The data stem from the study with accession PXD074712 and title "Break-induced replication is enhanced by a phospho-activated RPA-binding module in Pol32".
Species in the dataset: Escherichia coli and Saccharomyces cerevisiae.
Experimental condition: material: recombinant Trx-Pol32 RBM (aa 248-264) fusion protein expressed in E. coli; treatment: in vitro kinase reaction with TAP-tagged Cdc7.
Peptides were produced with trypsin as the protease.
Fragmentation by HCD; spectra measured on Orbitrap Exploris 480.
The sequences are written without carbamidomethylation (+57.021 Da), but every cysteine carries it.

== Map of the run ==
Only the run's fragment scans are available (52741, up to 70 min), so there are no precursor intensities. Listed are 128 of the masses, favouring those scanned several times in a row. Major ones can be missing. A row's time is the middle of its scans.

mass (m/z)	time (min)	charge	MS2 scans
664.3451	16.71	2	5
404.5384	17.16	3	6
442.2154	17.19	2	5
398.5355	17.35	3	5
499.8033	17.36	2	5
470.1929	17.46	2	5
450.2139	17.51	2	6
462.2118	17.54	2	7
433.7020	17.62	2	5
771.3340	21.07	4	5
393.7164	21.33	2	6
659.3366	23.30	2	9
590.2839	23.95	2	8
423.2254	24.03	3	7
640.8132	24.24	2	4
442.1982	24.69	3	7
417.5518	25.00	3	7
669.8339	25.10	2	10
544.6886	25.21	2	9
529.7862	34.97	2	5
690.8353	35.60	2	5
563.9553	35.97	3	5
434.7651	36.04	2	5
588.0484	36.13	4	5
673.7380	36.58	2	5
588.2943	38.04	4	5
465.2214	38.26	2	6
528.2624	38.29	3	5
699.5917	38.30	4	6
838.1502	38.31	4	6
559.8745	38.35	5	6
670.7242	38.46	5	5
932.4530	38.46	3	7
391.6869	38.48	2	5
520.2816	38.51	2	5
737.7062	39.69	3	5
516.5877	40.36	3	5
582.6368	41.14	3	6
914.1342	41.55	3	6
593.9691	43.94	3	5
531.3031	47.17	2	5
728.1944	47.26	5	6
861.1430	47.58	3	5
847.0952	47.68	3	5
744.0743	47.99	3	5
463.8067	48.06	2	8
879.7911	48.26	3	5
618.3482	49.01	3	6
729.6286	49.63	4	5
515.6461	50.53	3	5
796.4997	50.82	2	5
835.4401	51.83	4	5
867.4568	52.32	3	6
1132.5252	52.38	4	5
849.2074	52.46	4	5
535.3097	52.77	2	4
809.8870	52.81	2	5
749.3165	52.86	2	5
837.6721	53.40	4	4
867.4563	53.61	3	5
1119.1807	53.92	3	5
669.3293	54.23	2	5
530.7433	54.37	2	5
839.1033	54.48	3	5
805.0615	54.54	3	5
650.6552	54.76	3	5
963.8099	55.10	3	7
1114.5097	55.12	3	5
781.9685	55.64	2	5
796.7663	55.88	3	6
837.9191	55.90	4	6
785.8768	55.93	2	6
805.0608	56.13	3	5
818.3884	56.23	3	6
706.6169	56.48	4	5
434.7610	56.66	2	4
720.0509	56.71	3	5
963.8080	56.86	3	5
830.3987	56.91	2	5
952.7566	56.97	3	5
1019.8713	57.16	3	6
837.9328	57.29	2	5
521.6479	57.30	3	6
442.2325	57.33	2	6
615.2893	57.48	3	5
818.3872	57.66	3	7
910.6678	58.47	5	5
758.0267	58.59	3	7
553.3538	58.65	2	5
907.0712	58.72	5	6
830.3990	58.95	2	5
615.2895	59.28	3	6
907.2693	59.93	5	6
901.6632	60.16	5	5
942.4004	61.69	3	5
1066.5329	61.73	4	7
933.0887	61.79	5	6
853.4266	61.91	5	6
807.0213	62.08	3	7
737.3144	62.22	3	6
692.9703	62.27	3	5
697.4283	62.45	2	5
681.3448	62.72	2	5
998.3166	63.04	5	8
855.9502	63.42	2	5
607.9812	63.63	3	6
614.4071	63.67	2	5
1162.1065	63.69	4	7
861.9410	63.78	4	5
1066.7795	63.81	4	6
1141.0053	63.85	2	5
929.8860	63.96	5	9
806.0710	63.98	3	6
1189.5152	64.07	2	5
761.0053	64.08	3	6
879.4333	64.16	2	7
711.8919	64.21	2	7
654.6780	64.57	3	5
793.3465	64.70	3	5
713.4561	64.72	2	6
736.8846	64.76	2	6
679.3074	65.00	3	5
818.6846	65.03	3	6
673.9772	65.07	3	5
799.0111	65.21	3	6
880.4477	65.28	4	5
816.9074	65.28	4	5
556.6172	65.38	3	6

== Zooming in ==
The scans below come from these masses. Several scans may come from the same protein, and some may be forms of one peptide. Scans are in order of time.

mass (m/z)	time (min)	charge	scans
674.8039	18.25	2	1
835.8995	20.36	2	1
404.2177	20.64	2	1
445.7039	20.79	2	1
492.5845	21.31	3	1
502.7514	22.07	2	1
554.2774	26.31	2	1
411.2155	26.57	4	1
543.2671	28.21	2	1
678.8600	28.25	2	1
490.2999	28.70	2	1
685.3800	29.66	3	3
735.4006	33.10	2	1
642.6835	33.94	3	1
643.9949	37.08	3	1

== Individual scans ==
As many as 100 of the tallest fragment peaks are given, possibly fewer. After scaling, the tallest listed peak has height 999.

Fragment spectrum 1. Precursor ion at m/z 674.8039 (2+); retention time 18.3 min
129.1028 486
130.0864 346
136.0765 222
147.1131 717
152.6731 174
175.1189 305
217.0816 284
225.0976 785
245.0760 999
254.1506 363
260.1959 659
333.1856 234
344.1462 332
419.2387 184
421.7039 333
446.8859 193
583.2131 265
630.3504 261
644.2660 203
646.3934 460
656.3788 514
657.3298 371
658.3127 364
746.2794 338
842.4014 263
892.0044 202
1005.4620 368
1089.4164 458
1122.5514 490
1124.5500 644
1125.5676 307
Assignment: DEVYHENSDLK (confidence 0.99)
Source protein: Replicative DNA helicase DnaB (dnaB, Q8X5V3)
Annotated peaks: y1 (147.11); y2 (260.20); y7 (842.40); y7++ (421.70); y8 (1005.46); b2 (245.08); b3 (344.15); b5 (644.27); b9 (1089.42); y1-H2O (129.10); y1-NH3 (130.09); a2 (217.08); imm. Y (136.08)

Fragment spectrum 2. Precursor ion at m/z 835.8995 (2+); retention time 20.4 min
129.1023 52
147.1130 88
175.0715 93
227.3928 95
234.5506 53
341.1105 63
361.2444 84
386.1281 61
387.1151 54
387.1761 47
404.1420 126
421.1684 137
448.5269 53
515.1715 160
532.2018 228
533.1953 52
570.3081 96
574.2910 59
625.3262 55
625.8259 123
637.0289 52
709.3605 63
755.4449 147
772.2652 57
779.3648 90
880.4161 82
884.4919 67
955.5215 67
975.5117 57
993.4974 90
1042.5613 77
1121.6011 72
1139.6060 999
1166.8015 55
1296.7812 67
Assignment: SSDNQPSAEGSHLTLK (confidence 0.99)
Source protein: Melibiose permease (melB, P02921)
Annotated peaks: y1 (147.11); y3 (361.24); y7 (755.44); y8 (884.49); y9 (955.52); y10 (1042.56); y11 (1139.61); y11++ (570.31); b2 (175.07); b4 (404.14); b5 (532.20); y1-H2O (129.10); y11-H2O (1121.60); y12-H2O++ (625.33); y12-NH3++ (625.83); b4-H2O (386.13); b4-NH3 (387.12); b5-NH3 (515.17)

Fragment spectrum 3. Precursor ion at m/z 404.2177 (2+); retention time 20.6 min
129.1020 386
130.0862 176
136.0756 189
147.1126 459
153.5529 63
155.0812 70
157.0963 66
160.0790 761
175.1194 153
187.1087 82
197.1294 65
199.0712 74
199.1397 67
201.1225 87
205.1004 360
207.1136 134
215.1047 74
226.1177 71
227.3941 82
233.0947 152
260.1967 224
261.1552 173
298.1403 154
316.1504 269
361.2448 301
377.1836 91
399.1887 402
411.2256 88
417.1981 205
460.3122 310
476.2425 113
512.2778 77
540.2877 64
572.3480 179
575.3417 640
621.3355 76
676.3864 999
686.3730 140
Assignment: MTDVTIK (confidence 0.99)
Source protein: Translation initiation factor IF-2 (infB, P0A706)
Annotated peaks: y1 (147.11); y2 (260.20); y3 (361.24); y4 (460.31); y5 (575.34); y6 (676.39); b2 (233.09); y1-H2O (129.10); y1-NH3 (130.09); a2 (205.10); internal VT (201.12); internal TDV-H2O (298.14); internal TDV (316.15); internal TDVT (417.20)

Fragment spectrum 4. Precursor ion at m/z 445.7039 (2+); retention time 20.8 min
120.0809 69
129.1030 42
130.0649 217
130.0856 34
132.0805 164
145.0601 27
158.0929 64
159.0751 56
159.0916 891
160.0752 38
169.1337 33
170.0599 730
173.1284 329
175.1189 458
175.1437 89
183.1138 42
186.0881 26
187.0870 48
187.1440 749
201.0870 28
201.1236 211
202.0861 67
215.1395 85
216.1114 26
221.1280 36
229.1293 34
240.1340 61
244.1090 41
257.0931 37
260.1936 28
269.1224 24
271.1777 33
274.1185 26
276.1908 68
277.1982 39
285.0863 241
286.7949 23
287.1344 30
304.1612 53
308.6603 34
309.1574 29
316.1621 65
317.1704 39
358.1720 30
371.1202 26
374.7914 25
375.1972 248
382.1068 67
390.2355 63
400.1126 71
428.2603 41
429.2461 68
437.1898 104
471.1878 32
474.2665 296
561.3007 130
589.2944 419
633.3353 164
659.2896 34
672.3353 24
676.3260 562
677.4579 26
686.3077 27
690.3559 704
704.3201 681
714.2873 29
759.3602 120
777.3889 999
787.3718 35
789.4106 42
Assignment: WDDVAER (confidence 0.99)
Source protein: Replicative DNA helicase DnaB (dnaB, Q8X5V3)
Annotated peaks: y1 (175.12); y2 (304.16); y3 (375.20); y4 (474.27); y5 (589.29); y6 (704.32); y1-NH3 (158.09); y2-NH3 (287.13); y3-NH3 (358.17); y6-H2O (686.31); a2 (274.12); prec-NH3++ (437.19); imm. W (159.09)

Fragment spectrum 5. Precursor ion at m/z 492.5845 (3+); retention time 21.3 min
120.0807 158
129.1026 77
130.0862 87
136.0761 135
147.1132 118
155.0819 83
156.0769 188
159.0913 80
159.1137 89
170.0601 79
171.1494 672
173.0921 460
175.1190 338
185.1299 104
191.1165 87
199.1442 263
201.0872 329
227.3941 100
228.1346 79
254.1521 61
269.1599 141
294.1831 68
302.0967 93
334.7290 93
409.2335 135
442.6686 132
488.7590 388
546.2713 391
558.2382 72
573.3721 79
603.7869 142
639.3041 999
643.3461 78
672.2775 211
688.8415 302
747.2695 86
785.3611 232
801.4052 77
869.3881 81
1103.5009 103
Assignment: VVADDFYTRPHR (confidence 0.99)
Source protein: Replicative DNA helicase DnaB (dnaB, Q8X5V3)
Annotated peaks: y1 (175.12); y3 (409.23); y7++ (488.76); y8++ (546.27); y9++ (603.79); y10++ (639.30); y11++ (688.84); b2 (199.14); a2 (171.15); internal ADD (302.10); imm. F (120.08); imm. Y (136.08)

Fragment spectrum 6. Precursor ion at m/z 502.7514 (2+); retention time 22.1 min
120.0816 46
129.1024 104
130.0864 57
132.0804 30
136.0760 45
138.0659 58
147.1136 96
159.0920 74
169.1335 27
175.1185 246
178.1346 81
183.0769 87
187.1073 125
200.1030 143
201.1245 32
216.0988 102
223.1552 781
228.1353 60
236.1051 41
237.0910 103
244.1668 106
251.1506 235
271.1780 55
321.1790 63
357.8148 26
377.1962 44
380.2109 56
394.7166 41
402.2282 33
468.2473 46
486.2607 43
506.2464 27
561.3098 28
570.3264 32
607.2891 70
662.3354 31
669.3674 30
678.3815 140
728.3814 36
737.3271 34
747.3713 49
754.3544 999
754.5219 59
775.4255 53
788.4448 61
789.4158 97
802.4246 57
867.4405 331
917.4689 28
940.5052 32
Assignment: HIFTEMAR (confidence 0.99)
Source protein: Replicative DNA helicase DnaB (dnaB, Q8X5V3)
Annotated peaks: y1 (175.12); y3 (377.20); y4 (506.25); y5 (607.29); y6 (754.35); y7 (867.44); b2 (251.15); y6-NH3 (737.33); b3-H2O (380.21); a2 (223.16); imm. F (120.08)

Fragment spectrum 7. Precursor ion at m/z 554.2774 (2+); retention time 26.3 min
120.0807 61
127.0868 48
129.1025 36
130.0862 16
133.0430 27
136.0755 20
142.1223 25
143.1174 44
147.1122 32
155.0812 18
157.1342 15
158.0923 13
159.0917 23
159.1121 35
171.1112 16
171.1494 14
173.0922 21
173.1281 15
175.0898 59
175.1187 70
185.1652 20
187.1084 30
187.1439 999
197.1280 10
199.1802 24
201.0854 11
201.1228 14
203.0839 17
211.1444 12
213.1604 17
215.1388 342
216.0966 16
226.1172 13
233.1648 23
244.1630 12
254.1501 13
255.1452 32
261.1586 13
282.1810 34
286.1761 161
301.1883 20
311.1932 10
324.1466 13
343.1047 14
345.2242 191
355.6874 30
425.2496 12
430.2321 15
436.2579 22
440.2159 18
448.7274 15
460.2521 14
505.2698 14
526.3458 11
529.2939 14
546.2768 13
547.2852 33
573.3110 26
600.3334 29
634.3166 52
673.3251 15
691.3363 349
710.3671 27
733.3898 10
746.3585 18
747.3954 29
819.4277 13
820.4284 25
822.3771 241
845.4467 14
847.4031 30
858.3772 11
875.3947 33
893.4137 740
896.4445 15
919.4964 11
Assignment: TIAMGSSDGLR (confidence 0.99)
Source protein: ATP synthase subunit beta (atpD, P0ABB6)
Annotated peaks: y1 (175.12); y3 (345.22); y4 (460.25); y5 (547.29); y6 (634.32); y7 (691.34); y8 (822.38); y9 (893.41); b2 (215.14); b3 (286.18); y1-NH3 (158.09); y7-H2O (673.33); b2-H2O (197.13); a2 (187.14); internal GL-CO (143.12); internal GL (171.11); internal AM-CO (175.09); internal AM (203.08)

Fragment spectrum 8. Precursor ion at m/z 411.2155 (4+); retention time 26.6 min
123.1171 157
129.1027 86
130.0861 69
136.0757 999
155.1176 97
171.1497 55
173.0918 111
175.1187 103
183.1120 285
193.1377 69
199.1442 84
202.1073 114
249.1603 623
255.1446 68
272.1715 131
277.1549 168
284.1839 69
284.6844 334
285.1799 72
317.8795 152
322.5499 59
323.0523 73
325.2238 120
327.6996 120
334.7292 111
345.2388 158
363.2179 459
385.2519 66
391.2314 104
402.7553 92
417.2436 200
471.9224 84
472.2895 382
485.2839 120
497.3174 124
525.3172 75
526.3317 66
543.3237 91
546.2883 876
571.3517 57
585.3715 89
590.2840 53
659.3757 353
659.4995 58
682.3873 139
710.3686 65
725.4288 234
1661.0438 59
Assignment: MLSLTEQHSAASPLR isolated at M+1 (confidence 0.60)
Source protein: Protein nucleotidyltransferase YdiU (ydiU, Q8X5W3) (or a close relative), if the peptide is right
Annotated peaks: y1 (175.12); y3 (385.25); y4 (472.29); y5 (543.32); y5++ (272.17); b5 (546.29); y5-H2O (525.32); y11-NH3++ (590.28)

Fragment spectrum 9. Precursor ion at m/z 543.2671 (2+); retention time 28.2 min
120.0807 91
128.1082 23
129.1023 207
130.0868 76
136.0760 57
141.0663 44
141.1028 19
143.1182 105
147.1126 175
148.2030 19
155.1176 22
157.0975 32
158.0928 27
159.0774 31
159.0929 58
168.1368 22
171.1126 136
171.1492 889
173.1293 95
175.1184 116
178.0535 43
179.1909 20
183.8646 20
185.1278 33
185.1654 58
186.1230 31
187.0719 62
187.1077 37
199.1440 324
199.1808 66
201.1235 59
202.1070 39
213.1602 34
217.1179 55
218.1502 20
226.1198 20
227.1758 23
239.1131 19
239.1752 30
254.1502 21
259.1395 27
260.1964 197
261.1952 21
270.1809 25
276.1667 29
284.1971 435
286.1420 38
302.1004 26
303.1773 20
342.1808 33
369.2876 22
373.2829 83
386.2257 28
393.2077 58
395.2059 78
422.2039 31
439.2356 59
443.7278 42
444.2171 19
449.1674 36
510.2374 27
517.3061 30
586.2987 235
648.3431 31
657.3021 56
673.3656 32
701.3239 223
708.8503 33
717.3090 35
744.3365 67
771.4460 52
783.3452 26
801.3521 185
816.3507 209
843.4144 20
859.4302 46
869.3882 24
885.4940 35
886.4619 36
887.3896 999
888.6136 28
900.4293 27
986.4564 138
Assignment: VVADDFYTR (confidence 0.99)
Source protein: Replicative DNA helicase DnaB (dnaB, Q8X5V3)
Annotated peaks: y1 (175.12); y2 (276.17); y4 (586.30); y5 (701.32); y6 (816.35); y7 (887.39); y8 (986.46); b2 (199.14); b3 (270.18); y1-NH3 (158.09); y2-NH3 (259.14); y3-NH3 (422.20); a2 (171.15); internal VA-CO (143.12); internal AD-CO (159.08); internal VA (171.11); internal AD (187.07); internal VAD (286.14); internal ADD (302.10); internal ADDF (449.17); imm. F (120.08); imm. Y (136.08)

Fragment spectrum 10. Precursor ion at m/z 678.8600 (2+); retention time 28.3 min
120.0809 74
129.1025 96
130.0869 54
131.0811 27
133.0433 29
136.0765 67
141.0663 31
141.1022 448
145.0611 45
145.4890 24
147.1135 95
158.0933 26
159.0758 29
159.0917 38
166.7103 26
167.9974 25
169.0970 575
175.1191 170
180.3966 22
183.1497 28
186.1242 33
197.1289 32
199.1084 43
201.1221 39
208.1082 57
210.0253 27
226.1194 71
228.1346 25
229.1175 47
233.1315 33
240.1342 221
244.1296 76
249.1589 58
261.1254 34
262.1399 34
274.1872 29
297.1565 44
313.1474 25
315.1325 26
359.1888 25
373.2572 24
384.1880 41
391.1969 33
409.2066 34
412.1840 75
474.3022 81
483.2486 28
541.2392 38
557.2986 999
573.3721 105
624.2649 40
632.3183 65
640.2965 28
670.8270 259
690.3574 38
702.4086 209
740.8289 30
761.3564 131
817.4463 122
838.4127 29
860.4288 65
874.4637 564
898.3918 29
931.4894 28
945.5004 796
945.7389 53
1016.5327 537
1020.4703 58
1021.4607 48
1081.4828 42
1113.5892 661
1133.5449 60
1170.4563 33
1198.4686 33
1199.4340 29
Assignment: SGVPAAGDEVTVVR (confidence 0.99)
Source protein: Translation initiation factor IF-2 (infB, P0A706)
Annotated peaks: y1 (175.12); y2 (274.19); y3 (373.26); y4 (474.30); y5 (573.37); y6 (702.41); y7 (817.45); y8 (874.46); y9 (945.50); y10 (1016.53); y11 (1113.59); y11++ (557.30); b2 (145.06); b3 (244.13); y1-NH3 (158.09); b3-H2O (226.12); internal PA-CO (141.10); internal PA (169.10); internal VP (197.13); internal VT (201.12); internal EV (229.12); internal PAA (240.13); internal PAAG (297.16); internal AAGD (315.13); internal PAAGD (412.18)

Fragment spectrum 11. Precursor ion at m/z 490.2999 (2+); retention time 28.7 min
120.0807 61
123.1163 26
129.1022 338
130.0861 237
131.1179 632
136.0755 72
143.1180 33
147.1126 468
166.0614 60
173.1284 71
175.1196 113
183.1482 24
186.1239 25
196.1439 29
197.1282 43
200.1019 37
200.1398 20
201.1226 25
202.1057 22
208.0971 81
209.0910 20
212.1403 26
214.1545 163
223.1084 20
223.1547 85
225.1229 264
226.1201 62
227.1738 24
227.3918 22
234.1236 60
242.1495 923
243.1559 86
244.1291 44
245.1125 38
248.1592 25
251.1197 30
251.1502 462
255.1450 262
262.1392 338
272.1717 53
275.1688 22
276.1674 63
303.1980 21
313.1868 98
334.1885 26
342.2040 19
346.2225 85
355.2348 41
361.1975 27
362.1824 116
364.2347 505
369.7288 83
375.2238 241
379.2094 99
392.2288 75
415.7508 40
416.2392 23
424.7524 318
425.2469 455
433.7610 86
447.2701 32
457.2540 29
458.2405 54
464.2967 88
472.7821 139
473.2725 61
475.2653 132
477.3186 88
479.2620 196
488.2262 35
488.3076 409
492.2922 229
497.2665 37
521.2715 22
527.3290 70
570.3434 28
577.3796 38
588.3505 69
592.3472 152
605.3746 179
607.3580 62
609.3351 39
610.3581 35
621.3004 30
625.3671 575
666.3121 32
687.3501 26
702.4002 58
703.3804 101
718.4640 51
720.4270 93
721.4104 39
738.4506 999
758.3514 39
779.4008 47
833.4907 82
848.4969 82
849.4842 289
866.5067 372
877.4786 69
Assignment: IQIHLLDK (confidence 0.99)
Source protein: Melibiose permease (melB, P02921)
Annotated peaks: y1 (147.11); y2 (262.14); y3 (375.22); y4 (488.31); y5 (625.37); y5++ (313.19); y6 (738.45); y6++ (369.73); y7 (866.51); y7++ (433.76); b2 (242.15); b3 (355.23); b4 (492.29); b5 (605.37); b6 (718.46); b7 (833.49); y1-H2O (129.10); y1-NH3 (130.09); y2-H2O (244.13); y2-NH3 (245.11); y5-H2O (607.36); y7-H2O (848.50); y7-NH3 (849.48); y7-H2O++ (424.75); y7-NH3++ (425.25); b2-NH3 (225.12); b4-NH3 (475.27); b5-NH3 (588.35); a2 (214.15); a4 (464.30); a5 (577.38); internal IH-CO (223.15); internal LL (227.17); internal IH (251.15); internal LLD (342.20); internal IHL (364.23); internal QIH (379.21); internal IHLL (477.32); internal HLLD (479.26)

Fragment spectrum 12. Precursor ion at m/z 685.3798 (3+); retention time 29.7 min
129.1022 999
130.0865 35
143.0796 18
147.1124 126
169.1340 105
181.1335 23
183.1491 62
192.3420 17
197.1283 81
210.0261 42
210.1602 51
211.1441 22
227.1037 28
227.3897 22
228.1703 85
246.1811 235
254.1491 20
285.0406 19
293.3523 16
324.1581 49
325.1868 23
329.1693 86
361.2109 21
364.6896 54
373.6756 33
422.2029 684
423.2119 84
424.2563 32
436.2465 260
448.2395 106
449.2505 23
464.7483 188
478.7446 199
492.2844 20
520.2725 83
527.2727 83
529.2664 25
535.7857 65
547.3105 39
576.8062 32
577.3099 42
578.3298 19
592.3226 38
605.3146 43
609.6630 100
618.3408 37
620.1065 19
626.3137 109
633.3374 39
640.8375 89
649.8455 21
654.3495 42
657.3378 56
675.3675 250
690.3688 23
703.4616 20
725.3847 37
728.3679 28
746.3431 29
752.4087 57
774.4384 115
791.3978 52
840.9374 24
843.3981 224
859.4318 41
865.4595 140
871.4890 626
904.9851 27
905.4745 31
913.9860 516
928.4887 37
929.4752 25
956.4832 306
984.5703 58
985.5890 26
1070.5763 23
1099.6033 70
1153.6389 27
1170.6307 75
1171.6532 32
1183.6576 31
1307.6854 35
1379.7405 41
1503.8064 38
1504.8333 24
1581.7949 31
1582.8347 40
Assignment: KVPPEPVHADIPVGAVSDVK (confidence 0.99)
Source protein: Melibiose permease (melB, P02921)
Annotated peaks: y1 (147.11); y2 (246.18); y3 (361.21); y4 (448.24); y5 (547.31); y6 (618.34); y7 (675.37); y8 (774.44); y9 (871.49); y9++ (436.25); y10 (984.57); y11 (1099.60); y12 (1170.63); y13 (1307.69); y13++ (654.35); y15 (1503.81); y15++ (752.41); y17++ (865.46); y18++ (913.99); y18+++ (609.66); b2 (228.17); b10 (1070.58); b10++ (535.79); b11 (1183.66); b11++ (592.32); b18++ (904.99); y1-H2O (129.10); y1-NH3 (130.09); y12-H2O++ (576.81); y12-NH3++ (577.31); y18-NH3++ (905.47); b2-H2O (210.16); b2-NH3 (211.14); b10-NH3++ (527.27); internal VP-CO (169.13); internal VP (197.13); internal PE (227.10); internal PVG (254.15); internal PPE (324.16); internal PVGA (325.19); internal PVGAV (424.26); internal PPEPV (520.27); internal PVHADI (633.34); internal PPEPVH (657.34)

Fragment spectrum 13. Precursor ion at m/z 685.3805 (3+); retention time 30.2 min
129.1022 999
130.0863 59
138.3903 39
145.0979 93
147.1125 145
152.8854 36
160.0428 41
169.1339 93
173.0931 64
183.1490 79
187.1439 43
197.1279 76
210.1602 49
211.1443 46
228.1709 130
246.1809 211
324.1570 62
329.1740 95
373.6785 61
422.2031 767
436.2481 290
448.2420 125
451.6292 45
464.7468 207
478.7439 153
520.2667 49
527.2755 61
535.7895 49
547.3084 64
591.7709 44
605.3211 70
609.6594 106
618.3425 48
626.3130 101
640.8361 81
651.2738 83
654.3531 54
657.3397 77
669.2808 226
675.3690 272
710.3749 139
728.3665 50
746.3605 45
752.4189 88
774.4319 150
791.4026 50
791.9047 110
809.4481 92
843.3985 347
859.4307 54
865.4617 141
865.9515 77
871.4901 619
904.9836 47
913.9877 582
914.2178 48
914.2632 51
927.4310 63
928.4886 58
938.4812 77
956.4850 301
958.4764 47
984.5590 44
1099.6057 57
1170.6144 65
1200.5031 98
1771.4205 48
Same precursor as scan 12. Recurring here: that scan's y9, y9++, y11, y13++, y15++, y17++, y18++ and y18+++.
Assignment: KVPPEPVHADIPVGAVSDVK (confidence 0.99)
Source protein: Melibiose permease (melB, P02921)
Annotated peaks: y1 (147.11); y2 (246.18); y4 (448.24); y5 (547.31); y6 (618.34); y7 (675.37); y8 (774.43); y9 (871.49); y9++ (436.25); y11 (1099.61); y13++ (654.35); y15++ (752.42); y17++ (865.46); y18++ (913.99); y18+++ (609.66); b2 (228.17); b10++ (535.79); b18++ (904.98); y1-H2O (129.10); y1-NH3 (130.09); b2-H2O (210.16); b2-NH3 (211.14); b10-NH3++ (527.28); internal PPE (324.16); internal PPEPVH (657.34)

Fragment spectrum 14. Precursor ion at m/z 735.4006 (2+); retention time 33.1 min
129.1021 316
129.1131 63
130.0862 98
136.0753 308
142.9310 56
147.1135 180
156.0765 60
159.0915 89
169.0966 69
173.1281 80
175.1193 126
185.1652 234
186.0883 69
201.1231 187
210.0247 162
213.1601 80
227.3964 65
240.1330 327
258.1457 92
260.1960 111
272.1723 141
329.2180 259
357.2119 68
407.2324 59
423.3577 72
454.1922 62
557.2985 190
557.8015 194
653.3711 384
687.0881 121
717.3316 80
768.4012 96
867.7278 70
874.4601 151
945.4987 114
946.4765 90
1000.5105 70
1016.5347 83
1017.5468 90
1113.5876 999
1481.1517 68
Relative to scan 10, the neutral mass is about 113.08 Da heavier. Shared peaks include that scan's y1, y8, y9, y10, y11 and y11++. Shifted by that mass: scan 10's b2 to 258.15 (b3 here), b3 to 357.21 (b4 here).
Assignment: LSGVPAAGDEVTVVR (confidence 0.99)
Source protein: Translation initiation factor IF-2 (infB, P0A706)
Annotated peaks: y1 (175.12); y8 (874.46); y9 (945.50); y10 (1016.53); y11 (1113.59); y11++ (557.30); b2 (201.12); b3 (258.15); b4 (357.21); b3-H2O (240.13); a2 (173.13); a4 (329.22); internal PA (169.10); imm. R (129.11); y11++ isotope (557.80); y10 isotope (1017.55)

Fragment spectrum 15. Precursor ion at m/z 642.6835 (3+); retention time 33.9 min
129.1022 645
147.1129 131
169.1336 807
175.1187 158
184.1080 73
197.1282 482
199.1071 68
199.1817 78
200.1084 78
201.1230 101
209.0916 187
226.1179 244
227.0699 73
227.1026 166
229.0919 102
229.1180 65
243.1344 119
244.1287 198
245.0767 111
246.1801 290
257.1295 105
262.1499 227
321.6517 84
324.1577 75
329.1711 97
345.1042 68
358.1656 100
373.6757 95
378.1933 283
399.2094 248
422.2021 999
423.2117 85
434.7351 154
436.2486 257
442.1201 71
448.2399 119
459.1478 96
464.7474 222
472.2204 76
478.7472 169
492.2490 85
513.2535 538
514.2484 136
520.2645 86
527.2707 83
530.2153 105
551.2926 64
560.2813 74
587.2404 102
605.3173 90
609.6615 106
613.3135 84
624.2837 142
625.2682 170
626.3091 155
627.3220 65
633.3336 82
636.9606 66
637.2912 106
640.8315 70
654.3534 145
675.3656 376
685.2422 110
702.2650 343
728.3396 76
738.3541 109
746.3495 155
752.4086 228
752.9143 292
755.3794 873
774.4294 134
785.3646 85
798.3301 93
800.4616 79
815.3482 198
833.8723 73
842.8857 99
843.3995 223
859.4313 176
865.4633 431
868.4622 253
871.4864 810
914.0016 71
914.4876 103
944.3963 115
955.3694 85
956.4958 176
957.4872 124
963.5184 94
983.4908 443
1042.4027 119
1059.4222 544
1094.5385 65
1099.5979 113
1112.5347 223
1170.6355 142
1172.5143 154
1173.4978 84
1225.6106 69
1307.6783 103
Relative to scan 12, this peptide measures about 128.09 Da lighter. Shared peaks include scan 12's y11, y12, y13, y13++, y15++, y17++, y18++ and y18+++.
Assignment: VPPEPVHADIPVGAVSDVK (confidence 0.99)
Source protein: Melibiose permease (melB, P02921)
Annotated peaks: y1 (147.11); y2 (246.18); y4 (448.24); y7 (675.37); y8 (774.43); y9 (871.49); y9++ (436.25); y11 (1099.60); y12 (1170.64); y13 (1307.68); y13++ (654.35); y15++ (752.41); y17++ (865.46); y18++ (914.00); y18+++ (609.66); b2 (197.13); y1-H2O (129.10); a2 (169.13); prec++ (963.52); internal PPE (324.16); internal PEPVH (560.28); internal PVHADI (633.33); y15++ isotope (752.91)

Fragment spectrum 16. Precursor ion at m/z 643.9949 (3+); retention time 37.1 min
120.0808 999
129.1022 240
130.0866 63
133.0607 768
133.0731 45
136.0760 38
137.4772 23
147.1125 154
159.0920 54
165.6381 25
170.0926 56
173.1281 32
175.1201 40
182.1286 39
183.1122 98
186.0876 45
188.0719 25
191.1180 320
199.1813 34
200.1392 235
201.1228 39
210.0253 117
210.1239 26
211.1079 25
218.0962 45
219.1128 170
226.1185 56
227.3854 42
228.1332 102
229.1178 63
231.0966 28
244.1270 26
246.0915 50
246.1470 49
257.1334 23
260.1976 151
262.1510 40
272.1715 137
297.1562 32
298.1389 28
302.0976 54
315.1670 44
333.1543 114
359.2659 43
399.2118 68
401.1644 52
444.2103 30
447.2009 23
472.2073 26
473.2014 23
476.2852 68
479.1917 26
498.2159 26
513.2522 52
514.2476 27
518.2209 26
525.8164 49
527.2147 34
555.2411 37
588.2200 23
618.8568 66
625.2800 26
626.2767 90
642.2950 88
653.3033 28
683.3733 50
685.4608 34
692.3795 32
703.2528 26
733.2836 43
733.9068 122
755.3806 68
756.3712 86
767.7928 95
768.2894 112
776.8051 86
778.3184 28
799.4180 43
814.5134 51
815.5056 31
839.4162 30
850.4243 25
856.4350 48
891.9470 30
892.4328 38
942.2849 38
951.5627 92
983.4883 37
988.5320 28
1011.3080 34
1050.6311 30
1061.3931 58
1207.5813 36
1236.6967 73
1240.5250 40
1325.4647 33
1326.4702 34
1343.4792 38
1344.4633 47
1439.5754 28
Assignment: FANMTEGEVHEVNIVLK (confidence 0.99)
Source protein: Translation initiation factor IF-2 (infB, P0A706)
Annotated peaks: y1 (147.11); y2 (260.20); y3 (359.27); y6 (685.46); y7 (814.51); y8 (951.56); y8++ (476.29); y9 (1050.63); y9++ (525.82); y11 (1236.70); y11++ (618.86); y12++ (683.37); y13++ (733.91); y14++ (799.42); y15++ (856.44); y16++ (891.95); b2 (219.11); b3 (333.15); b16++ (892.43); y1-H2O (129.10); y1-NH3 (130.09); a2 (191.12); imm. F (120.08)

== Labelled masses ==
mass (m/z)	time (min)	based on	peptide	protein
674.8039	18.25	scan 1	DEVYHENSDLK	dnaB
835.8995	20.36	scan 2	SSDNQPSAEGSHLTLK	melB
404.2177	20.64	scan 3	MTDVTIK	infB
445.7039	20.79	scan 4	WDDVAER	dnaB
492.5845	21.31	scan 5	VVADDFYTRPHR	dnaB
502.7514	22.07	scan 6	HIFTEMAR	dnaB
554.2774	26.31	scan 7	TIAMGSSDGLR	atpD
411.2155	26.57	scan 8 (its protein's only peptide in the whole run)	MLSLTEQHSAASPLR isolated at M+1 (uncertain)	ydiU (or a close relative), if the peptide is right (rests on one peptide)
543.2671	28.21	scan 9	VVADDFYTR	dnaB
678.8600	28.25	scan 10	SGVPAAGDEVTVVR	infB
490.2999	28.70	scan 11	IQIHLLDK	melB
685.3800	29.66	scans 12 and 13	KVPPEPVHADIPVGAVSDVK	melB
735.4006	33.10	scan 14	LSGVPAAGDEVTVVR	infB
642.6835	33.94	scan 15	VPPEPVHADIPVGAVSDVK	melB
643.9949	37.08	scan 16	FANMTEGEVHEVNIVLK	infB

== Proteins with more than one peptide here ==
- Scans 1, 4, 5, 6 and 9: 5 peptides of Replicative DNA helicase DnaB (dnaB, Q8X5V3). These scans cover residues 48-74 and 421-431 of its 471 residues.
- Scans 2, 11, 12, 13 and 15: 4 peptides of Melibiose permease (melB, P02921). These scans cover residues 206-221, 443-450 and 453-472 of its 473 residues.
- Scans 3, 10, 14 and 16: 4 peptides of Translation initiation factor IF-2 (infB, P0A706). These scans cover residues 1-7, 631-645 and 678-694 of its 890 residues.